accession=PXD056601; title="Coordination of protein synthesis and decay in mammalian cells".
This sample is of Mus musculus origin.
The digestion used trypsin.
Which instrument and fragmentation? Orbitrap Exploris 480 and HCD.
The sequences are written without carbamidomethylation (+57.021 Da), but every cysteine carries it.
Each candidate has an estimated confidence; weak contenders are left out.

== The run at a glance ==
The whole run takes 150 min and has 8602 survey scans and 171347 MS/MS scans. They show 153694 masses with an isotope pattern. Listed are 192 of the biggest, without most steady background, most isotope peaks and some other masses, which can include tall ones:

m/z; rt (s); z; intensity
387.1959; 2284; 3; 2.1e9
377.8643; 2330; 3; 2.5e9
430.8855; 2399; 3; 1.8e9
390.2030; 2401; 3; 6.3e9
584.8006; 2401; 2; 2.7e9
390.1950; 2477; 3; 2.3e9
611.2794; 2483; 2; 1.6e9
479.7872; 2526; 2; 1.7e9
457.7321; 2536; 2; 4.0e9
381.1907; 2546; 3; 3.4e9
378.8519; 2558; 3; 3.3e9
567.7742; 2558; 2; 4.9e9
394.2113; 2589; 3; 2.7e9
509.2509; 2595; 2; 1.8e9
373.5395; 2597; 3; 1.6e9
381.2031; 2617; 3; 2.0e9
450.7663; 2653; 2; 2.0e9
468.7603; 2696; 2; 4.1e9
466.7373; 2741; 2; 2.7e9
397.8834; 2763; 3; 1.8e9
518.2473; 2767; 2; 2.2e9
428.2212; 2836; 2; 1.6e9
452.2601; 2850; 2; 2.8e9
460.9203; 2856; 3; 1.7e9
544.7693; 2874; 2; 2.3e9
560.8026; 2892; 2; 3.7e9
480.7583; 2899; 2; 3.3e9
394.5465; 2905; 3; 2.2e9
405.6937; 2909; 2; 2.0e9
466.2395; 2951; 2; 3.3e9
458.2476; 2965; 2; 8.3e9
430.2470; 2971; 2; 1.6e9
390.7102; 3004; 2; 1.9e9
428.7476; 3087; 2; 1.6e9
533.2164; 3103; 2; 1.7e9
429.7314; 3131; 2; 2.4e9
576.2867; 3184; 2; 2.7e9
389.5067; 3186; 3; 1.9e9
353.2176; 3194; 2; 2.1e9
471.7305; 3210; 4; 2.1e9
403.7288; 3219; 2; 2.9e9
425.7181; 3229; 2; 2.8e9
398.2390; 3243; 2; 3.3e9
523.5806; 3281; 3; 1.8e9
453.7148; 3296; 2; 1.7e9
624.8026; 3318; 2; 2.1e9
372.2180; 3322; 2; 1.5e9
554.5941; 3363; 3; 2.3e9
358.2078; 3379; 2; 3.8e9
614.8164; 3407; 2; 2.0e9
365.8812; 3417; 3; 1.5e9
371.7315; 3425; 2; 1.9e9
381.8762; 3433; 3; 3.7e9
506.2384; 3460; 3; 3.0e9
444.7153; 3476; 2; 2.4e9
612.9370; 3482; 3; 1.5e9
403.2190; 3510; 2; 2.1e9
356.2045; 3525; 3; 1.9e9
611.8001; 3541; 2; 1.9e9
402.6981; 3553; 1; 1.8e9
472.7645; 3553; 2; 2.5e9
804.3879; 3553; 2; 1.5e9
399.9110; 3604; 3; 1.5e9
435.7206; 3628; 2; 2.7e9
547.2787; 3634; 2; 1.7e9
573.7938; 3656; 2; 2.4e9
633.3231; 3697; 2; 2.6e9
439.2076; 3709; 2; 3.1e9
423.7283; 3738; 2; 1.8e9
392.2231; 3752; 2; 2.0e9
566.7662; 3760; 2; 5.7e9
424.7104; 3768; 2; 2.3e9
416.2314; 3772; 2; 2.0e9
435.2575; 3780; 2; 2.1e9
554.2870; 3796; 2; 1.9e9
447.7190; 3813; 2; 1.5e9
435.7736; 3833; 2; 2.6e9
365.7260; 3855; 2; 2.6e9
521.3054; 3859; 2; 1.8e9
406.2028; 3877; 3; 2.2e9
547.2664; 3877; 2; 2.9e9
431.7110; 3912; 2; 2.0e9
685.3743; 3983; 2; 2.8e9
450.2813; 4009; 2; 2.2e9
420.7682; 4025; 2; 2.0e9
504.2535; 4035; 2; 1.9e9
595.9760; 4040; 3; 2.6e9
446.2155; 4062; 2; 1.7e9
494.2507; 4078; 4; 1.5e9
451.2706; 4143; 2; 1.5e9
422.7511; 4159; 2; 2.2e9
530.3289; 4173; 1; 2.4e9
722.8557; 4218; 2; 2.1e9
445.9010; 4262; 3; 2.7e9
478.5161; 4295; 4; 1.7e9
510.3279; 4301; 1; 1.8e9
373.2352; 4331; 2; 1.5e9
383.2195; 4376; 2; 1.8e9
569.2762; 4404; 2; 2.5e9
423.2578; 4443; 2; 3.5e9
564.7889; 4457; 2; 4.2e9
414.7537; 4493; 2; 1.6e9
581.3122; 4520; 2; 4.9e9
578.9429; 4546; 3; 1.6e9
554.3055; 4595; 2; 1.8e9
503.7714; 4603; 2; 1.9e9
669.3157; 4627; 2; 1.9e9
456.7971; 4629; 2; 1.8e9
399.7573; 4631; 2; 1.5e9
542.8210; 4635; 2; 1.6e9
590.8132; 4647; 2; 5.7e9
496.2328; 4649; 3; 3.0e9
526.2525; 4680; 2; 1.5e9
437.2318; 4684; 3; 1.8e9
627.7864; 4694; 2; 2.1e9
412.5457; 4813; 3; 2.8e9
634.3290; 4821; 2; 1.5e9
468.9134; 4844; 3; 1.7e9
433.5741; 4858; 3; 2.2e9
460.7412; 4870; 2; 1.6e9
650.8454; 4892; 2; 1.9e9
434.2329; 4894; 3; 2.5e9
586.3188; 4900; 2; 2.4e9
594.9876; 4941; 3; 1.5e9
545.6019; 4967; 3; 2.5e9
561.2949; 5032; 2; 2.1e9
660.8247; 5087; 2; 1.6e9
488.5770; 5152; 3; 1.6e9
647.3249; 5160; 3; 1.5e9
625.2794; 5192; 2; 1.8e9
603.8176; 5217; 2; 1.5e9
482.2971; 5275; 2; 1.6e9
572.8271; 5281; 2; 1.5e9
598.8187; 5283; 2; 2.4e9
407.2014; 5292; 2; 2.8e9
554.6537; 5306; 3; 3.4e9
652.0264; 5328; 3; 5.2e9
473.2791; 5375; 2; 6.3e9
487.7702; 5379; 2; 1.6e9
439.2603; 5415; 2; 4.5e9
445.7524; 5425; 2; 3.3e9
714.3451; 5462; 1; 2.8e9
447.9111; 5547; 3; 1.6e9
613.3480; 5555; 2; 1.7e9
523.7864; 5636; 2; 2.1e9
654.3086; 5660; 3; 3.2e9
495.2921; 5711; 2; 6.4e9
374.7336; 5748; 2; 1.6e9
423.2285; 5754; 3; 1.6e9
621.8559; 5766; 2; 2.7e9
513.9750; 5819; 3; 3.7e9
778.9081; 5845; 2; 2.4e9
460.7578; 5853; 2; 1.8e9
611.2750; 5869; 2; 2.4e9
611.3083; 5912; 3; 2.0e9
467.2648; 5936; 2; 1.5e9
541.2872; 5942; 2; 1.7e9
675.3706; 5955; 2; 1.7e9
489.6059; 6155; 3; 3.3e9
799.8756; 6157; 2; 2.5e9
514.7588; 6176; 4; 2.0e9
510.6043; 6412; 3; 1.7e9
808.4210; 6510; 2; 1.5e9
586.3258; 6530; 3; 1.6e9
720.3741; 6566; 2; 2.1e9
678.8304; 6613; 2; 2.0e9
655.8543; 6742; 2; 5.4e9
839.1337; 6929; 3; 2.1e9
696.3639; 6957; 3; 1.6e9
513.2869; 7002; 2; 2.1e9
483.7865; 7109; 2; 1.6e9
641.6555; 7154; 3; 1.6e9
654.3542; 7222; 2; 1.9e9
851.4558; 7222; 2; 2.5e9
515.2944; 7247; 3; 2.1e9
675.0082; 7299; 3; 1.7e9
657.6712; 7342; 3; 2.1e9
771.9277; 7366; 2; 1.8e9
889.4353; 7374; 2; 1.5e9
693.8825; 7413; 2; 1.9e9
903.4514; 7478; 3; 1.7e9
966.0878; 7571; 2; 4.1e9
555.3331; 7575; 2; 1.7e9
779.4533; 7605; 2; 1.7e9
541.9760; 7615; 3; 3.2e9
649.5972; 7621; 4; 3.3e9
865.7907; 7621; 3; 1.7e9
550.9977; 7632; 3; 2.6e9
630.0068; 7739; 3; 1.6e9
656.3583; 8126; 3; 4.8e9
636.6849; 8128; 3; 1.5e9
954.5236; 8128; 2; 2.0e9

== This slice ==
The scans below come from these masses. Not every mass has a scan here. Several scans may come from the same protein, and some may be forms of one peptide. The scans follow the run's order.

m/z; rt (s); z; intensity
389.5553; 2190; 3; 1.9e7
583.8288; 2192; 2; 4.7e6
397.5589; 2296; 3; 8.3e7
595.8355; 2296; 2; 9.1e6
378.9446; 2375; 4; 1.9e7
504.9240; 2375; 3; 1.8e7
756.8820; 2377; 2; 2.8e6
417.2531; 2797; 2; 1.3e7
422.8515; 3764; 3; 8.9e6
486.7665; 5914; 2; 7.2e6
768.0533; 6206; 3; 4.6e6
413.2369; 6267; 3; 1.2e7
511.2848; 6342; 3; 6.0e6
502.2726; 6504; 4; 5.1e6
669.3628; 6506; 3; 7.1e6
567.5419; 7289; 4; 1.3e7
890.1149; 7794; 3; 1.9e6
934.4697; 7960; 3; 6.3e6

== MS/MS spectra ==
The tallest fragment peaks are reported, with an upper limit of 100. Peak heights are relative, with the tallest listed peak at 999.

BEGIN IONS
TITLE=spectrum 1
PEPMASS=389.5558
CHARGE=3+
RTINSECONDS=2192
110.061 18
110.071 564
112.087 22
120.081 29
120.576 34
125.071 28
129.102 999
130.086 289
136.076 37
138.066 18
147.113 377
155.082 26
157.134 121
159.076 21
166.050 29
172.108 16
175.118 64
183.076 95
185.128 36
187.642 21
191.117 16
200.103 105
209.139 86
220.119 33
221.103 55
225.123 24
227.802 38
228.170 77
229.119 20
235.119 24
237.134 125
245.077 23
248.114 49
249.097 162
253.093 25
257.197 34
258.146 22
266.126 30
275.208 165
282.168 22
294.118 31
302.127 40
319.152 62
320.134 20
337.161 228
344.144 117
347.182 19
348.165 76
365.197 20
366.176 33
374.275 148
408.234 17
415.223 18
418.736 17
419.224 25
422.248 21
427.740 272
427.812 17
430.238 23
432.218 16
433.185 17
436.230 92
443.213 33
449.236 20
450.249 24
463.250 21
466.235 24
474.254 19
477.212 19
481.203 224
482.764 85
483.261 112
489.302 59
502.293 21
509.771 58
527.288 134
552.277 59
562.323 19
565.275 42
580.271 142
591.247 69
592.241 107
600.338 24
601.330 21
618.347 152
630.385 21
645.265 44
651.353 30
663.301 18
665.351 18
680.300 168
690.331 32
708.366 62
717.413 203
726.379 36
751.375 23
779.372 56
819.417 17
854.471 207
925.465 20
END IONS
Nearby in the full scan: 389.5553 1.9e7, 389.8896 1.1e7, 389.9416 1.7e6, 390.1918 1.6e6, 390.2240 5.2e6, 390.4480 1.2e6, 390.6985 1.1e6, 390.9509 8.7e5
Candidate: IAQHVEDVKK
Certainty: 99%
Matched peaks:
147.113: y1
275.208: y2
374.275: y3
187.642: y3^2+
489.302: y4
618.347: y5
717.413: y6
854.471: y7
427.740: y7^2+
527.288: y9^2+
185.128: b2
450.249: b4
129.102: y1-18
130.086: y1-17
257.197: y2-18
600.338: y5-18
418.736: y7-18^2+
419.224: y7-17^2+
482.764: y8-18^2+
483.261: y8-17^2+
157.134: a2
422.248: a4
337.161: AQH internal
344.144: VED internal
348.165: HVE-18 internal
366.176: HVE internal
436.230: AQHV internal
443.213: VEDV internal
481.203: HVED internal
110.071: imm(H)

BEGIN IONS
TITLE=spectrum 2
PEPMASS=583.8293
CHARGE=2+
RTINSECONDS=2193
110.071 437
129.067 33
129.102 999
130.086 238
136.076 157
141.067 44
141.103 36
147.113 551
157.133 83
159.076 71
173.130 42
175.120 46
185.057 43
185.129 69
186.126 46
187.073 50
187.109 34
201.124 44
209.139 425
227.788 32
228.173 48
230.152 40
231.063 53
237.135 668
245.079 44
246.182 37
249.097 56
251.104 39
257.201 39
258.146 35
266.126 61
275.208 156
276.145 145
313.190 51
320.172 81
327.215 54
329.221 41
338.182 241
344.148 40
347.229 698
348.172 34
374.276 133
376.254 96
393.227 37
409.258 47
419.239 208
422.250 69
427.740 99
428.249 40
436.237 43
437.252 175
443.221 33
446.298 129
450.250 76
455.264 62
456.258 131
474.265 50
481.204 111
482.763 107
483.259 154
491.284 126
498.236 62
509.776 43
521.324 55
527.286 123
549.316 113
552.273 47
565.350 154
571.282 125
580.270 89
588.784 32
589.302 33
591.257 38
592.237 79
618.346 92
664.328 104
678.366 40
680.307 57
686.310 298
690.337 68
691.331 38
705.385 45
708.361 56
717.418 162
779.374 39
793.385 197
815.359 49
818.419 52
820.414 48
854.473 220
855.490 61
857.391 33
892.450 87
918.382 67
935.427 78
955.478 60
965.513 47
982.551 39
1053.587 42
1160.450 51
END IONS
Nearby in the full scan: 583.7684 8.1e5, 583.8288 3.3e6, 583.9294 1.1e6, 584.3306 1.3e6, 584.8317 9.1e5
The same neutral mass as scan 1, in a different charge state and at about the same time. The peaks in common include that scan's y1, y2, y3, y5, y6, y7, y7^2+ and y9^2+.
Candidate: IAQHVEDVKK
Certainty: 99%
Matched peaks:
147.113: y1
275.208: y2
374.276: y3
618.346: y5
717.418: y6
854.473: y7
427.740: y7^2+
982.551: y8
1053.587: y9
527.286: y9^2+
185.129: b2
313.190: b3
450.250: b4
549.316: b5
678.366: b6
793.385: b7
892.450: b8
129.102: y1-18
130.086: y1-17
965.513: y8-17
482.763: y8-18^2+
483.259: y8-17^2+
157.133: a2
422.250: a4
521.324: a5
344.148: VED internal
481.204: HVED internal
110.071: imm(H)
Looks chimeric with: RVAEDDEDDDVDTKK, charge 3, m/z 583.93; its peaks: b3 327.215, y3 376.254, b4 456.258, y4 491.284, b5 571.282, b6 686.310, b7 815.359, y8 935.427

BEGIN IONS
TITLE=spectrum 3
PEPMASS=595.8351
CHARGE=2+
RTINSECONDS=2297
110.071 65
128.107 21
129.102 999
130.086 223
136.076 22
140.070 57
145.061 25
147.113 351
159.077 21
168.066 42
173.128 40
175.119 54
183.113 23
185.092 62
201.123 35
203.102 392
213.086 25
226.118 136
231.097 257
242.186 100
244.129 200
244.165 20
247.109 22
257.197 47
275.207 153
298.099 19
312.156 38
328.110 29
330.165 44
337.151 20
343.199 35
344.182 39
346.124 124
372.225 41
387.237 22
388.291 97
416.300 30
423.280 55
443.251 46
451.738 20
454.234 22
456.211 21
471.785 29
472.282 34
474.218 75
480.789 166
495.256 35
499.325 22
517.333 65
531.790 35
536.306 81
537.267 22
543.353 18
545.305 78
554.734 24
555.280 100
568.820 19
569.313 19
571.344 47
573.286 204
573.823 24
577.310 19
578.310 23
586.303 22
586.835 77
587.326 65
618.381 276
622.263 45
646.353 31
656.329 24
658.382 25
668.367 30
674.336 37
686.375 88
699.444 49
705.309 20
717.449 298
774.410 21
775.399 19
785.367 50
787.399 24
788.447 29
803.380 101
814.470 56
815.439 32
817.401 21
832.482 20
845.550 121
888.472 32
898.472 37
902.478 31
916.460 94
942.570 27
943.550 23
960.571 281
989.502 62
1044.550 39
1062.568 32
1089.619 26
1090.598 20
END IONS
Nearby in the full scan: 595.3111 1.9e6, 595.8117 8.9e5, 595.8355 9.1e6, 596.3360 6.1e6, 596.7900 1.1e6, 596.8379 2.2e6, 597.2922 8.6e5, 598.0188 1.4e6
Candidate: TEDKVTELKK
Certainty: 99%
Matched peaks:
147.113: y1
275.207: y2
388.291: y3
517.333: y4
618.381: y5
717.449: y6
845.550: y7
423.280: y7^2+
960.571: y8
480.789: y8^2+
1089.619: y9
545.305: y9^2+
231.097: b2
346.124: b3
474.218: b4
573.286: b5
674.336: b6
803.380: b7
916.460: b8
1044.550: b9
129.102: y1-18
130.086: y1-17
257.197: y2-18
499.325: y4-18
699.444: y6-18
943.550: y8-17
471.785: y8-18^2+
536.306: y9-18^2+
213.086: b2-18
328.110: b3-18
456.211: b4-18
555.280: b5-18
656.329: b6-18
785.367: b7-18
203.102: a2
888.472: a8
586.835: parent-18^2+
587.326: parent-17^2+
173.128: VT-28 internal
183.113: VT-18 internal
201.123: VT internal
242.186: LK internal
244.129: DK internal
312.156: VTE-18 internal
330.165: VTE internal
343.199: DKV internal
344.182: TEL internal
443.251: VTEL internal
472.282: y8-18^2+ isotope

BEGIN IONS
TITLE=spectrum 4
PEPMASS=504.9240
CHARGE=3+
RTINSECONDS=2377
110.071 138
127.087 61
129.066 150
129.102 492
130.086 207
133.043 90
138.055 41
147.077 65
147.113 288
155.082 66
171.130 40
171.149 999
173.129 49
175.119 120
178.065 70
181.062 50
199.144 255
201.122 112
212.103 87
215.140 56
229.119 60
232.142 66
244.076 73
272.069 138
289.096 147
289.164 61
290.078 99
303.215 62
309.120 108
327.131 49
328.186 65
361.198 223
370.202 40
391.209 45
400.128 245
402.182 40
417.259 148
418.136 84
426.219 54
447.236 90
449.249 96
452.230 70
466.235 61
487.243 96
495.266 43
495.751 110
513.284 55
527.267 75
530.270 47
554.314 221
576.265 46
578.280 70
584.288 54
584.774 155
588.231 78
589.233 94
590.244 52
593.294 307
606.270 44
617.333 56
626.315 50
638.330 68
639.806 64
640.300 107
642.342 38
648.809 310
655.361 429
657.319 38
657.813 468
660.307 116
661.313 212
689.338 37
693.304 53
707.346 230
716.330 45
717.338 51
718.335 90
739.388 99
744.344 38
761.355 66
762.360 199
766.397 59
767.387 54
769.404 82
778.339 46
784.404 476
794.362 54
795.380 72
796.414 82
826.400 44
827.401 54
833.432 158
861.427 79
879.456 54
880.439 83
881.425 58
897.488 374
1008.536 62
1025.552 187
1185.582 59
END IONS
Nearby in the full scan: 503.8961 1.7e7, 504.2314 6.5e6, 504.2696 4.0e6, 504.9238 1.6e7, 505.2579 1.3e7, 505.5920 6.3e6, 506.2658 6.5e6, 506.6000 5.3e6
Candidate: VVECQLETHNRK
Certainty: 99%
Matched peaks:
147.113: y1
303.215: y2
417.259: y3
554.314: y4
655.361: y5
784.404: y6
897.488: y7
449.249: y7^2+
1025.552: y8
513.284: y8^2+
1185.582: y9
593.294: y9^2+
657.813: y10^2+
707.346: y11^2+
199.144: b2
328.186: b3
129.102: y1-18
130.086: y1-17
638.330: y5-17
766.397: y6-18
767.387: y6-17
584.288: y9-18^2+
584.774: y9-17^2+
648.809: y10-18^2+
171.149: a2
201.122: VE-28 internal
229.119: VE internal
272.069: EC-18 internal
289.096: CQ internal
290.078: EC internal
400.128: ECQ-18 internal
402.182: CQL internal
418.136: ECQ internal
110.071: imm(H)
133.043: imm(C(cam))

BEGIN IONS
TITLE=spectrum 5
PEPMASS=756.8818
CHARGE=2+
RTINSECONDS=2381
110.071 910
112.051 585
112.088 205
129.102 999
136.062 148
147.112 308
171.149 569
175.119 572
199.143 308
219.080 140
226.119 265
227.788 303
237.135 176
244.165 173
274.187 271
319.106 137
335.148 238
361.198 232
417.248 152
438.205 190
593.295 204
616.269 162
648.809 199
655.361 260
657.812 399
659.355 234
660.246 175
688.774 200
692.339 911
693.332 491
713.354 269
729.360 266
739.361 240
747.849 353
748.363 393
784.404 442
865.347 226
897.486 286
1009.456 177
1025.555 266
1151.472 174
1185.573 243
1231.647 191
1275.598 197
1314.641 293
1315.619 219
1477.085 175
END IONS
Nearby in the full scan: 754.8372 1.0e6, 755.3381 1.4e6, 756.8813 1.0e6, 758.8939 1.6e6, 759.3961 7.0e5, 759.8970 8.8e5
Same neutral mass as scan 4, in a different charge state and at about the same time. Recurring here: scan 4's y1, y5, y6, y7, y8, y9, y9^2+ and y10^2+.
Candidate: VVECQLETHNRK
Certainty: 99%
Matched peaks:
147.112: y1
655.361: y5
784.404: y6
897.486: y7
1025.555: y8
1185.573: y9
593.295: y9^2+
657.812: y10^2+
199.143: b2
616.269: b5
729.360: b6
129.102: y1-18
648.809: y10-18^2+
171.149: a2
748.363: parent-17^2+
110.071: imm(H)
112.088: imm(R-17)

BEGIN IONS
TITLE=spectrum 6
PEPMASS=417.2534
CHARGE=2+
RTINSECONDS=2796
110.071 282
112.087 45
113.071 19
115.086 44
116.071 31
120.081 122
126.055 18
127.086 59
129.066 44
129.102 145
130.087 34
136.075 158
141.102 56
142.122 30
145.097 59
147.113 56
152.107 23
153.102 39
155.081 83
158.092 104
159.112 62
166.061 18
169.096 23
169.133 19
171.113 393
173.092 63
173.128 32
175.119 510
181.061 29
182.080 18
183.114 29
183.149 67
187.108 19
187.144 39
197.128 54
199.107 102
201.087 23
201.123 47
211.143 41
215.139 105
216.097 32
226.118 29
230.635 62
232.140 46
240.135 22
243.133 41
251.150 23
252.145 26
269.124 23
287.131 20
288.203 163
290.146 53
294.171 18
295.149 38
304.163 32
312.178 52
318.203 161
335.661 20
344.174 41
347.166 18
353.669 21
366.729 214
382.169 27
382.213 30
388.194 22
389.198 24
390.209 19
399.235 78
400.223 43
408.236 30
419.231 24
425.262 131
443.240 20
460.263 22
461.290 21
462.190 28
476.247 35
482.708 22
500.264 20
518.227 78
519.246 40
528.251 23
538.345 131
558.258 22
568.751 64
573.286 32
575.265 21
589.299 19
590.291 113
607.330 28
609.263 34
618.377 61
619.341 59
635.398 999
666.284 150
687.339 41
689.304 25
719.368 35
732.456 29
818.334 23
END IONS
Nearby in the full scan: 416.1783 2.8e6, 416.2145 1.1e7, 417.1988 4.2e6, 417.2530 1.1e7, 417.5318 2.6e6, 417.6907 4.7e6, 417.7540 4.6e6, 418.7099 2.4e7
Candidate: TPPIIHR
Certainty: 99%
Matched peaks:
175.119: y1
312.178: y2
425.262: y3
538.345: y4
635.398: y5
318.203: y5^2+
732.456: y6
366.729: y6^2+
199.107: b2
158.092: y1-17
295.149: y2-17
408.236: y3-17
618.377: y5-17
171.113: a2
183.149: PI-28 internal
211.143: PI internal
251.150: IH internal
461.290: PIIH internal
110.071: imm(H)
112.087: imm(R-17)

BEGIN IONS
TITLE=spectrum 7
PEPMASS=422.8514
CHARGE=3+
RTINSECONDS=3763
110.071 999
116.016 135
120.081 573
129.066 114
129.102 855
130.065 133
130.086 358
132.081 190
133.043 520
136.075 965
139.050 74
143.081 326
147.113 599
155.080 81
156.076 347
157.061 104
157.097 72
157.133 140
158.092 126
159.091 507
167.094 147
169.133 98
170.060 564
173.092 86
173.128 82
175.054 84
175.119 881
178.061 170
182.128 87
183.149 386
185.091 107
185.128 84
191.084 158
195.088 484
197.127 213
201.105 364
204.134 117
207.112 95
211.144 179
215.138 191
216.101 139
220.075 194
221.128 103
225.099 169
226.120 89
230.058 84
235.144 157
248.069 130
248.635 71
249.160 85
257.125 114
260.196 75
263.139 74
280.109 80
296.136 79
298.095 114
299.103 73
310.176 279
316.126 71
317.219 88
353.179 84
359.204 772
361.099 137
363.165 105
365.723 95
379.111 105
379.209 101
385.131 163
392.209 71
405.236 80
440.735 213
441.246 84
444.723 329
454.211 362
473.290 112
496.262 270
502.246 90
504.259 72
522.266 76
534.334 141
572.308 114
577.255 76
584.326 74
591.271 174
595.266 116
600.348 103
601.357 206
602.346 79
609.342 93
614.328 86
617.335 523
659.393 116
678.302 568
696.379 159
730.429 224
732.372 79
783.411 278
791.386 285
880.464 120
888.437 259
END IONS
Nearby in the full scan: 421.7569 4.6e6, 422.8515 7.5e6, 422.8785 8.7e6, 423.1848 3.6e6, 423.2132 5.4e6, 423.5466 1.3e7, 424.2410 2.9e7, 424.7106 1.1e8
Candidate: CSMPLSHCFK
Certainty: 99%
Matched peaks:
147.113: y1
454.211: y3
591.271: y4
296.136: y4^2+
678.302: y5
791.386: y6
888.437: y7
444.723: y7^2+
248.069: b2
379.111: b3
129.102: y1-18
130.086: y1-17
230.058: b2-18
361.099: b3-18
133.043: a1
220.075: a2
385.131: SHC internal
595.266: PLSHC internal
110.071: imm(H)
120.081: imm(F)

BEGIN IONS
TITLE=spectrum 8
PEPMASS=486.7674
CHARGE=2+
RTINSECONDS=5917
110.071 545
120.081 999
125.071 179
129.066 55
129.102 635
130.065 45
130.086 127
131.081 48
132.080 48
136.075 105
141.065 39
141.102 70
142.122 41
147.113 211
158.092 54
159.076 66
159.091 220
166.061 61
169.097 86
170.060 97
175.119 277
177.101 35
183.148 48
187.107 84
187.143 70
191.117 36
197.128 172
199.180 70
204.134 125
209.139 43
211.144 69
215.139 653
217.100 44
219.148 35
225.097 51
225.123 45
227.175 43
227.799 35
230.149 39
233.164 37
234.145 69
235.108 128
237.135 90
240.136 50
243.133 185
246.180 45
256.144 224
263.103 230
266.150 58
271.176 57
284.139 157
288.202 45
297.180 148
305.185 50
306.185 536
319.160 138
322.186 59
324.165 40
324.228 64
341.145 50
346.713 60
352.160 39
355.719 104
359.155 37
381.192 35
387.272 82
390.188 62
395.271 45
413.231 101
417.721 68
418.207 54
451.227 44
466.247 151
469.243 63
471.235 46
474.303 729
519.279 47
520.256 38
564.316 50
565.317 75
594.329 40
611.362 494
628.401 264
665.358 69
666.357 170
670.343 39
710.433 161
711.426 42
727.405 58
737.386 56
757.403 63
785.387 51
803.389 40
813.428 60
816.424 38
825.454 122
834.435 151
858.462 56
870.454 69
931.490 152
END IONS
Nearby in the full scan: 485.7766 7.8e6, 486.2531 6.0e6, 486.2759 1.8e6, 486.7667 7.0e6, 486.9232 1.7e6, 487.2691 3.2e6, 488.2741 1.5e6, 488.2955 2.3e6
Candidate: FDVHSVLR
Certainty: 99%
Matched peaks:
175.119: y1
288.202: y2
387.272: y3
474.303: y4
611.362: y5
306.185: y5^2+
710.433: y6
355.719: y6^2+
825.454: y7
413.231: y7^2+
263.103: b2
158.092: y1-17
271.176: y2-17
297.180: y5-18^2+
346.713: y6-18^2+
235.108: a2
324.165: VHS internal
352.160: DVH internal
110.071: imm(H)
120.081: imm(F)

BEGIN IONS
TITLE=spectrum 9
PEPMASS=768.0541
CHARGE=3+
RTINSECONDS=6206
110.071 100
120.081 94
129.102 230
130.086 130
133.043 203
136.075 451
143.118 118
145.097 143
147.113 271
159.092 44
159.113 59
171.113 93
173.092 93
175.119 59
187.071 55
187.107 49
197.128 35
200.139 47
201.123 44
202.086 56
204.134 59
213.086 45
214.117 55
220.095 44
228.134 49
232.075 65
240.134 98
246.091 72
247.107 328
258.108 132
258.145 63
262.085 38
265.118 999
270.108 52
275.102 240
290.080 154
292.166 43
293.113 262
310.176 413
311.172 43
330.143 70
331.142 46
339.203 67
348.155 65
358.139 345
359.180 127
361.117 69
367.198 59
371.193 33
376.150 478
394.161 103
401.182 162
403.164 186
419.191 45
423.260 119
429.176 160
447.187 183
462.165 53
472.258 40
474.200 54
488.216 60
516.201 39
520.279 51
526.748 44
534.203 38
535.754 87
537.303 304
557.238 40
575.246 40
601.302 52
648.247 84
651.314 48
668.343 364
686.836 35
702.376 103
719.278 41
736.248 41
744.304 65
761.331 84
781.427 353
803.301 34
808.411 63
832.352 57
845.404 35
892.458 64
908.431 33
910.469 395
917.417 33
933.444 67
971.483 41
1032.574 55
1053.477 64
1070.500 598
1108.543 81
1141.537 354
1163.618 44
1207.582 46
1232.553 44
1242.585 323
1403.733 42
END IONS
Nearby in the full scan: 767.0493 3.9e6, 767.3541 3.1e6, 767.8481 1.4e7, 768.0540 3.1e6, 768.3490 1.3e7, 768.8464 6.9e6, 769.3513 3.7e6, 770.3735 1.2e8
Candidate: AVSVLGCPDPVVHEIAYQYGK
Certainty: 90%
Matched peaks:
147.113: y1
204.134: y2
367.198: y3
971.483: y8
1108.543: y9
1403.733: y12
702.376: y12^2+
808.411: y14^2+
171.113: b2
258.145: b3
129.102: y1-18
130.086: y1-17
187.107: y2-17
908.431: y16-17^2+
240.134: b3-18
339.203: b4-18
143.118: a2
110.071: imm(H)
133.043: imm(C(cam))
136.075: imm(Y)
Looks chimeric with: EYTACELMNIYK, charge 2, m/z 767.85; its peaks: b2 293.113, y2 310.176, b3 394.161, y3 423.260, y4 537.303, y5 668.343, y6 781.427, y7 910.469, y8 1070.500, y9 1141.537, y10 1242.585

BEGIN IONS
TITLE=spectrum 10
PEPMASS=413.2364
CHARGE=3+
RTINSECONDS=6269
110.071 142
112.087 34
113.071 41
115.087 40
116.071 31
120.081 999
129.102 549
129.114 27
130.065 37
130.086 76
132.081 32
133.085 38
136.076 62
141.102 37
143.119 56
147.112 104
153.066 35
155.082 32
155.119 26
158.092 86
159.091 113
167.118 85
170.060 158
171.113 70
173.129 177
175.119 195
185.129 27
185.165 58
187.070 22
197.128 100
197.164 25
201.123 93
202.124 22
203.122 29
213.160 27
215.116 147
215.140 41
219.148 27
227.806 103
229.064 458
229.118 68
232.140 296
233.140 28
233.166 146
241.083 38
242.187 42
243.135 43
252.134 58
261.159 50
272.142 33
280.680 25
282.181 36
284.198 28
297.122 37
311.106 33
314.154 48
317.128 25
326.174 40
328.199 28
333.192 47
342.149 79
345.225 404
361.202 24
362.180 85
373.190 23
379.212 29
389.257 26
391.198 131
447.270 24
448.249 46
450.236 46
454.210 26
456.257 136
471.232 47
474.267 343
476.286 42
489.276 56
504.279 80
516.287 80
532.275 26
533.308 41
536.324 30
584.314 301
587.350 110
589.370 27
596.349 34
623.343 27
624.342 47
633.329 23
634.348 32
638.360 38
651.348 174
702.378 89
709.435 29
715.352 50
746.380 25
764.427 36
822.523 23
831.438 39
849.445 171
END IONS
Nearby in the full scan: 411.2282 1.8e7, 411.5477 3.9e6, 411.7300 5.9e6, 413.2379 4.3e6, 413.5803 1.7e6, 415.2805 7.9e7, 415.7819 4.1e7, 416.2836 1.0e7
Candidate: FLKFDIEIGR
Certainty: 85%
Competing matches: FLKFDIELGR [15%]
Matched peaks (best match):
175.119: y1
232.140: y2
345.225: y3
474.267: y4
587.350: y5
702.378: y6
849.445: y7
489.276: y8^2+
261.159: b2
389.257: b3
536.324: b4
651.348: b5
326.174: b5^2+
764.427: b6
158.092: y1-17
215.116: y2-17
328.199: y3-17
456.257: y4-18
831.438: y7-18
233.166: a2
143.119: IG-28 internal
171.113: IG internal
201.123: DI-28 internal
215.140: IE-28 internal
229.118: DI internal
242.187: LK internal
243.135: IE internal
391.198: KFD internal
504.279: LKFD internal
112.087: imm(R-17)
120.081: imm(F)
129.114: imm(R)

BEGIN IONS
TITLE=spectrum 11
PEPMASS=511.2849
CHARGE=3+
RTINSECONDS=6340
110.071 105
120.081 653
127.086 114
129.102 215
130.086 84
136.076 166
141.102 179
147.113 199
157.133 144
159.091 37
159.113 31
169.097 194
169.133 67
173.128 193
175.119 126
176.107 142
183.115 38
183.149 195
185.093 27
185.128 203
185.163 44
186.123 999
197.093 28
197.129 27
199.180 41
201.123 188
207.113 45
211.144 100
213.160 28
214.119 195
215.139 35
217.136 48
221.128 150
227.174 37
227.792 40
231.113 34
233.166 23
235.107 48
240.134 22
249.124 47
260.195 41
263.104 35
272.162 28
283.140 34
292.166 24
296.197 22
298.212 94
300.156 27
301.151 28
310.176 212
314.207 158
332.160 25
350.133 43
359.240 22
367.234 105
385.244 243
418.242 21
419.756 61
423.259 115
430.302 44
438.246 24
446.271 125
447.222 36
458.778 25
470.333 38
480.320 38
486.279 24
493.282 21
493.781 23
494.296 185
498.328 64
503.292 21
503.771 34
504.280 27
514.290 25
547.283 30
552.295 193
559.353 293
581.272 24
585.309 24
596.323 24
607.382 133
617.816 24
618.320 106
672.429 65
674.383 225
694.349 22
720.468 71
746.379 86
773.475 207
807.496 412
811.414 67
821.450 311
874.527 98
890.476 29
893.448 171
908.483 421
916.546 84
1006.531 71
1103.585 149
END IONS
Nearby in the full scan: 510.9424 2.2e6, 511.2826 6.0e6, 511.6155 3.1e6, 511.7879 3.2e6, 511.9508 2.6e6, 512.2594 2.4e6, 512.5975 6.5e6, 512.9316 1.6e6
Candidate: IALMPLFQAEKDR
Certainty: 90%
Matched peaks:
175.119: y1
418.242: y3
547.283: y4
618.320: y5
746.379: y6
893.448: y7
447.222: y7^2+
1006.531: y8
503.771: y8^2+
1103.585: y9
552.295: y9^2+
617.816: y10^2+
185.128: b2
298.212: b3
301.151: y5-17^2+
157.133: a2
120.081: imm(F)
Looks chimeric with: FTTLEGLLK, charge 2, m/z 511.30; its peaks: y1 147.113, b2 249.124, y2 260.195, y4 430.302, y6 672.429, y7 773.475, y8 874.527

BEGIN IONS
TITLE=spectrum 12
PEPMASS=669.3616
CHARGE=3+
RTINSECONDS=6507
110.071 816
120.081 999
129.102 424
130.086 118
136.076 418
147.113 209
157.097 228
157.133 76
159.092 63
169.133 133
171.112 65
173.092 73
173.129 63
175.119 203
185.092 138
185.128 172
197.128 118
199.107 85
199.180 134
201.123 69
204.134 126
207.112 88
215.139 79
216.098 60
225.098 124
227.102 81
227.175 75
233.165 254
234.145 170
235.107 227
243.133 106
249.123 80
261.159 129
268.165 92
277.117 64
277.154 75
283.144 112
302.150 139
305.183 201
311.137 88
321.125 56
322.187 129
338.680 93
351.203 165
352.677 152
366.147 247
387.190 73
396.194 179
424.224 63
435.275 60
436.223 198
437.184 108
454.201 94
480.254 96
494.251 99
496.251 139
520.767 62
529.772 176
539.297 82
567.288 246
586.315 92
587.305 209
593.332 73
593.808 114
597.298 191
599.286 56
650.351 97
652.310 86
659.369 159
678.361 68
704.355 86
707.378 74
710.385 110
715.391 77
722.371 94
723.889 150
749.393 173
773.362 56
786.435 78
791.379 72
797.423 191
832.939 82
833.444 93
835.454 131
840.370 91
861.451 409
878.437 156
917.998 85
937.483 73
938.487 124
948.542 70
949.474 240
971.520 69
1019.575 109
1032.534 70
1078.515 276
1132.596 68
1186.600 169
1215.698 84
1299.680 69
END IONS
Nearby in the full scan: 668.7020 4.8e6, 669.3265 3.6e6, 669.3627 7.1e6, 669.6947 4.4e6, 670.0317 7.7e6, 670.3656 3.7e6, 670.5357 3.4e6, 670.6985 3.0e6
Candidate: HSTQIHSPVAIIELEFGK
Certainty: 99%
Matched peaks:
147.113: y1
204.134: y2
351.203: y3
593.332: y5
722.371: y6
835.454: y7
948.542: y8
1019.575: y9
1215.698: y11
225.098: b2
454.201: b4
567.288: b5
352.677: b6^2+
791.379: b7
396.194: b7^2+
494.251: b9^2+
529.772: b10^2+
586.315: b11^2+
707.378: b13^2+
129.102: y1-18
130.086: y1-17
773.362: b7-18
387.190: b7-18^2+
520.767: b10-18^2+
539.297: a5
268.165: PVA internal
480.254: TQIH internal
110.071: imm(H)
120.081: imm(F)

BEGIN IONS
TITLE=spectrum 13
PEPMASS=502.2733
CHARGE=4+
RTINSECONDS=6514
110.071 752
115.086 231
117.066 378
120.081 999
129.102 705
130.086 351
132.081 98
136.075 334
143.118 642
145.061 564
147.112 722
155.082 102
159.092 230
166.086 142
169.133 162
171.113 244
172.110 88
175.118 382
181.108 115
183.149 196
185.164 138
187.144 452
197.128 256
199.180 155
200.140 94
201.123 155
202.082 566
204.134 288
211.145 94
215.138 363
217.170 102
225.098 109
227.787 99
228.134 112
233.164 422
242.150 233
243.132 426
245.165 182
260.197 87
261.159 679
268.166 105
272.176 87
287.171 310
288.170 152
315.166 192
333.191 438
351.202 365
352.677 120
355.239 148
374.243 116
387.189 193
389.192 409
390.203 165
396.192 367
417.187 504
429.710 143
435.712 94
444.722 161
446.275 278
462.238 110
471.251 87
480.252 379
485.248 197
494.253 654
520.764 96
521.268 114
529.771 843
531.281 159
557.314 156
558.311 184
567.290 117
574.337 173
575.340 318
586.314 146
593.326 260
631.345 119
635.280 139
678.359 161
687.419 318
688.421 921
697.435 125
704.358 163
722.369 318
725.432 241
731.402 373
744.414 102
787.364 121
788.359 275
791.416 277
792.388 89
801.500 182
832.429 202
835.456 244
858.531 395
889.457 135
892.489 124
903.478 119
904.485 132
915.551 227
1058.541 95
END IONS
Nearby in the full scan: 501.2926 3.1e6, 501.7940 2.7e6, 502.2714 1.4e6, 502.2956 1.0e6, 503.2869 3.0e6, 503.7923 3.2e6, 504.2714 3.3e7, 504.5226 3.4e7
Same neutral mass as scan 12, at another charge and at about the same time. The peaks in common include scan 12's b10^2+, b11^2+, y1, y2, y3, y5, y6 and y7.
Candidate: HSTQIHSPVAIIELEFGK
Certainty: 99%
Matched peaks:
147.112: y1
204.134: y2
351.202: y3
593.326: y5
722.369: y6
835.456: y7
225.098: b2
567.290: b5
352.677: b6^2+
396.192: b7^2+
444.722: b8^2+
494.253: b9^2+
1058.541: b10
529.771: b10^2+
586.314: b11^2+
129.102: y1-18
130.086: y1-17
462.238: y4-18
387.189: b7-18^2+
435.712: b8-18^2+
485.248: b9-18^2+
520.764: b10-18^2+
268.166: PVA internal
390.203: LEF internal
480.252: TQIH internal
110.071: imm(H)
120.081: imm(F)
521.268: b10-18^2+ isotope
Looks chimeric with: SGGLLQLWK, charge 2, m/z 501.29; its peaks: b2 145.061, b3 202.082, b4 315.166, y2 333.191, y3 446.275, y4 574.337, y5 687.419

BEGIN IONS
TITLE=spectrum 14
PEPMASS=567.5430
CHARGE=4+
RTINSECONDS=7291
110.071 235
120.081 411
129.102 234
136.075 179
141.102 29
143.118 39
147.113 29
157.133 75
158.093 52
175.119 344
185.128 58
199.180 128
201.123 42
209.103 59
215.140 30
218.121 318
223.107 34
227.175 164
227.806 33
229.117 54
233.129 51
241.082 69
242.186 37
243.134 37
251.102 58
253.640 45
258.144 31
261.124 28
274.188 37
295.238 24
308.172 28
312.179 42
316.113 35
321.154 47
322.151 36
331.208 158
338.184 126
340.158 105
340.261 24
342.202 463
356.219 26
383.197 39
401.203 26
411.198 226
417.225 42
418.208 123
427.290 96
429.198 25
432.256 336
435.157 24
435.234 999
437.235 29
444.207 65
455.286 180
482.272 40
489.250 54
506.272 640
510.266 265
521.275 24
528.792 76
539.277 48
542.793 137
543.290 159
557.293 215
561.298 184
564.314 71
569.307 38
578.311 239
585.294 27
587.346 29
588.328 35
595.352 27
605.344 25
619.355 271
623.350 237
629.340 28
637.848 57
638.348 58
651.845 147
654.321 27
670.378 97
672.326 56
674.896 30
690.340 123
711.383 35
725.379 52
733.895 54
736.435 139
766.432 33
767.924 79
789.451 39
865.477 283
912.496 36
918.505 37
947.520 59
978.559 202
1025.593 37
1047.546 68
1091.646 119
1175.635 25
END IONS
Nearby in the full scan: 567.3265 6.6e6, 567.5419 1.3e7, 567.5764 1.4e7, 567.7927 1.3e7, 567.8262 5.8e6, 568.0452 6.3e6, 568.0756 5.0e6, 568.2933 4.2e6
Candidate: YSIKDLLNHAFFQEETGVR
Certainty: 99%
Matched peaks:
175.119: y1
274.188: y2
331.208: y3
432.256: y4
561.298: y5
690.340: y6
251.102: b2
947.520: b8
542.793: b9^2+
578.311: b10^2+
651.845: b11^2+
725.379: b12^2+
158.093: y1-17
543.290: y5-18
672.326: y6-18
569.307: b10-18^2+
223.107: a2
258.144: TGV internal
342.202: DLL internal
110.071: imm(H)
120.081: imm(F)
136.075: imm(Y)
Looks chimeric with: TTHAVLLEIIKEEGLLAPYR, charge 4, m/z 567.33; its peaks: y2 338.184, b3 340.158, b4 411.198, y3 435.234, y4 506.272, b5 510.266, y5 619.355, b6 623.350, b7 736.435, b8 865.477, y8 918.505, b9 978.559, y9 1047.546, b10 1091.646, y10 1175.635

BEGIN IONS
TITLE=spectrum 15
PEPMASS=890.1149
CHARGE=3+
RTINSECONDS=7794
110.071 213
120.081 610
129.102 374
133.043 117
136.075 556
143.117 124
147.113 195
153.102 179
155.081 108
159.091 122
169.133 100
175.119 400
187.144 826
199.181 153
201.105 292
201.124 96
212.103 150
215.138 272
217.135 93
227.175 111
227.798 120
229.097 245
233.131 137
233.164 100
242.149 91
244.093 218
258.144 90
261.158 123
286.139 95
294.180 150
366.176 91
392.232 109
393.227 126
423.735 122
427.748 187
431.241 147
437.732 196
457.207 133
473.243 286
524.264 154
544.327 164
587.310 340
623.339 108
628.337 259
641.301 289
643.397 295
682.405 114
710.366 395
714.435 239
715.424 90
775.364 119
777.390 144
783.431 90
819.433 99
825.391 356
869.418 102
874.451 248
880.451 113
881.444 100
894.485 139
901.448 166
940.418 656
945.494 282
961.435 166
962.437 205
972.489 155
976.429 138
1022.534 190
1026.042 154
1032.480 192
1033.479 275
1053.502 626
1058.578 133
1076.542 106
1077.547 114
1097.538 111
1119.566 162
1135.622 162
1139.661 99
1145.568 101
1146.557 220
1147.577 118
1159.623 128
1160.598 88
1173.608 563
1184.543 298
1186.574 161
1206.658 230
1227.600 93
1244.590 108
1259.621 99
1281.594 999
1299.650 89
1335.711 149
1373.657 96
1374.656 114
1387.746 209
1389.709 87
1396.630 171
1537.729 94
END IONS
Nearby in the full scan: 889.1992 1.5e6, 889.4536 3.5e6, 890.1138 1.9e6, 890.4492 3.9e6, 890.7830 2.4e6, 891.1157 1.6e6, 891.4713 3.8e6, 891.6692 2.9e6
Candidate: TLPPVHLVACALDPMLDDSVMFAR
Certainty: 99%
Matched peaks:
175.119: y1
393.227: y3
524.264: y4
710.366: y6
825.391: y7
940.418: y8
1053.502: y9
1184.543: y10
1281.594: y11
641.301: y11^2+
1396.630: y12
1227.600: y22^2+
215.138: b2
1159.623: b11
1387.746: b13
294.180: b3-18
187.144: a2
431.241: PPVH internal
457.207: LDPM internal
544.327: PPVHL internal
643.397: PPVHLV internal
110.071: imm(H)
120.081: imm(F)
133.043: imm(C(cam))

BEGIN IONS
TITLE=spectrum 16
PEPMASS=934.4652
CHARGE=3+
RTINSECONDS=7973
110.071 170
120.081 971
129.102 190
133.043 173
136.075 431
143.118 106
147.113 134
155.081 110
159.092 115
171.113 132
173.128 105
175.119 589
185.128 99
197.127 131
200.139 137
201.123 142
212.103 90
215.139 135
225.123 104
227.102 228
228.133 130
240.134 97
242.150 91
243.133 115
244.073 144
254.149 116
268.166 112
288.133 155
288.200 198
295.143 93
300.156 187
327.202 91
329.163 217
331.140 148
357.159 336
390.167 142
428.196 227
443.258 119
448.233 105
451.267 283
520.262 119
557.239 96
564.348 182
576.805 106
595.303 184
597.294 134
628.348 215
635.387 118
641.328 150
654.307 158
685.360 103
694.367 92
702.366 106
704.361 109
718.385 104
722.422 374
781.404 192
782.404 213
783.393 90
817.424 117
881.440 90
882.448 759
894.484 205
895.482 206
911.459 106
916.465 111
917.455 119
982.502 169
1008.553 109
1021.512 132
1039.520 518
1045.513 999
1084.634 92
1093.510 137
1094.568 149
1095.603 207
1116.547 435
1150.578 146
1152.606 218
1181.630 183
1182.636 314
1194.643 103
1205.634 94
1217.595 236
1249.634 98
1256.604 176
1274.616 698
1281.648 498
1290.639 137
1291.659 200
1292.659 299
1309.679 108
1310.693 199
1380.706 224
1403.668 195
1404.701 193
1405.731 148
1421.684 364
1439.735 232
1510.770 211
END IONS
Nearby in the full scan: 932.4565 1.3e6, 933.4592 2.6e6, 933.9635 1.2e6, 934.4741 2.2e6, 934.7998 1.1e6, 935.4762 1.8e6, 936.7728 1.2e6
Candidate: LGFGGPVGPEAGLEVFGTAYCSALYLR
Certainty: 99%
Matched peaks:
175.119: y1
288.200: y2
451.267: y3
564.348: y4
635.387: y5
722.422: y6
882.448: y7
1045.513: y8
1116.547: y9
1217.595: y10
1274.616: y11
1421.684: y12
171.113: b2
628.348: b7
685.360: b8
911.459: b10
982.502: b11
1039.520: b12
1152.606: b13
1281.648: b14
1380.706: b15
1256.604: y11-18
1403.668: y12-18
1021.512: b12-18
143.118: a2
155.081: GP internal
185.128: AL internal
197.127: PV internal
212.103: GGP internal
215.139: LE-28 internal
225.123: LE-18 internal
227.102: PE internal
242.150: AGL internal
243.133: LE internal
254.149: GPV internal
300.156: GLE internal
120.081: imm(F)
133.043: imm(C(cam))
136.075: imm(Y)

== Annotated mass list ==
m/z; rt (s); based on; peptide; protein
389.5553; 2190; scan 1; IAQHVEDVKK; Stx2
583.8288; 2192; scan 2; IAQHVEDVKK; Stx2
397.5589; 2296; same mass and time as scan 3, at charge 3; TEDKVTELKK; Wnk1
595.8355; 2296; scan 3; TEDKVTELKK; Wnk1
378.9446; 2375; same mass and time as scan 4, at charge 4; VVECQLETHNRK; Wnk1
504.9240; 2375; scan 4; VVECQLETHNRK; Wnk1
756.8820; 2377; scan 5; VVECQLETHNRK; Wnk1
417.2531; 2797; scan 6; TPPIIHR; Wnk1 (or a close relative)
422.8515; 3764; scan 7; CSMPLSHCFK; Pde12
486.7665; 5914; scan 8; FDVHSVLR; Cd276
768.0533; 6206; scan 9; AVSVLGCPDPVVHEIAYQYGK; Pdss1
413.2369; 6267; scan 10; FLKFDIEIGR; Wnk1 (or a close relative)
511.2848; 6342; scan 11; IALMPLFQAEKDR; Ndufa13
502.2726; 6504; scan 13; HSTQIHSPVAIIELEFGK; Commd1
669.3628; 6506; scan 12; HSTQIHSPVAIIELEFGK; Commd1
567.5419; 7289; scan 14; YSIKDLLNHAFFQEETGVR; Wnk1
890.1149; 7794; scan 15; TLPPVHLVACALDPMLDDSVMFAR; Lipe
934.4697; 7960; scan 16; LGFGGPVGPEAGLEVFGTAYCSALYLR; Pgp

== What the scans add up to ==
- Scans 3, 4, 5, 6, 10 and 14: 5 peptides of Serine/threonine-protein kinase WNK1 (Wnk1, P83741). These scans cover residues 220-229, 342-348, 468-486, 1127-1138 and 1958-1967 of its 2377 residues. 2 of the peptides could also come from a close relative.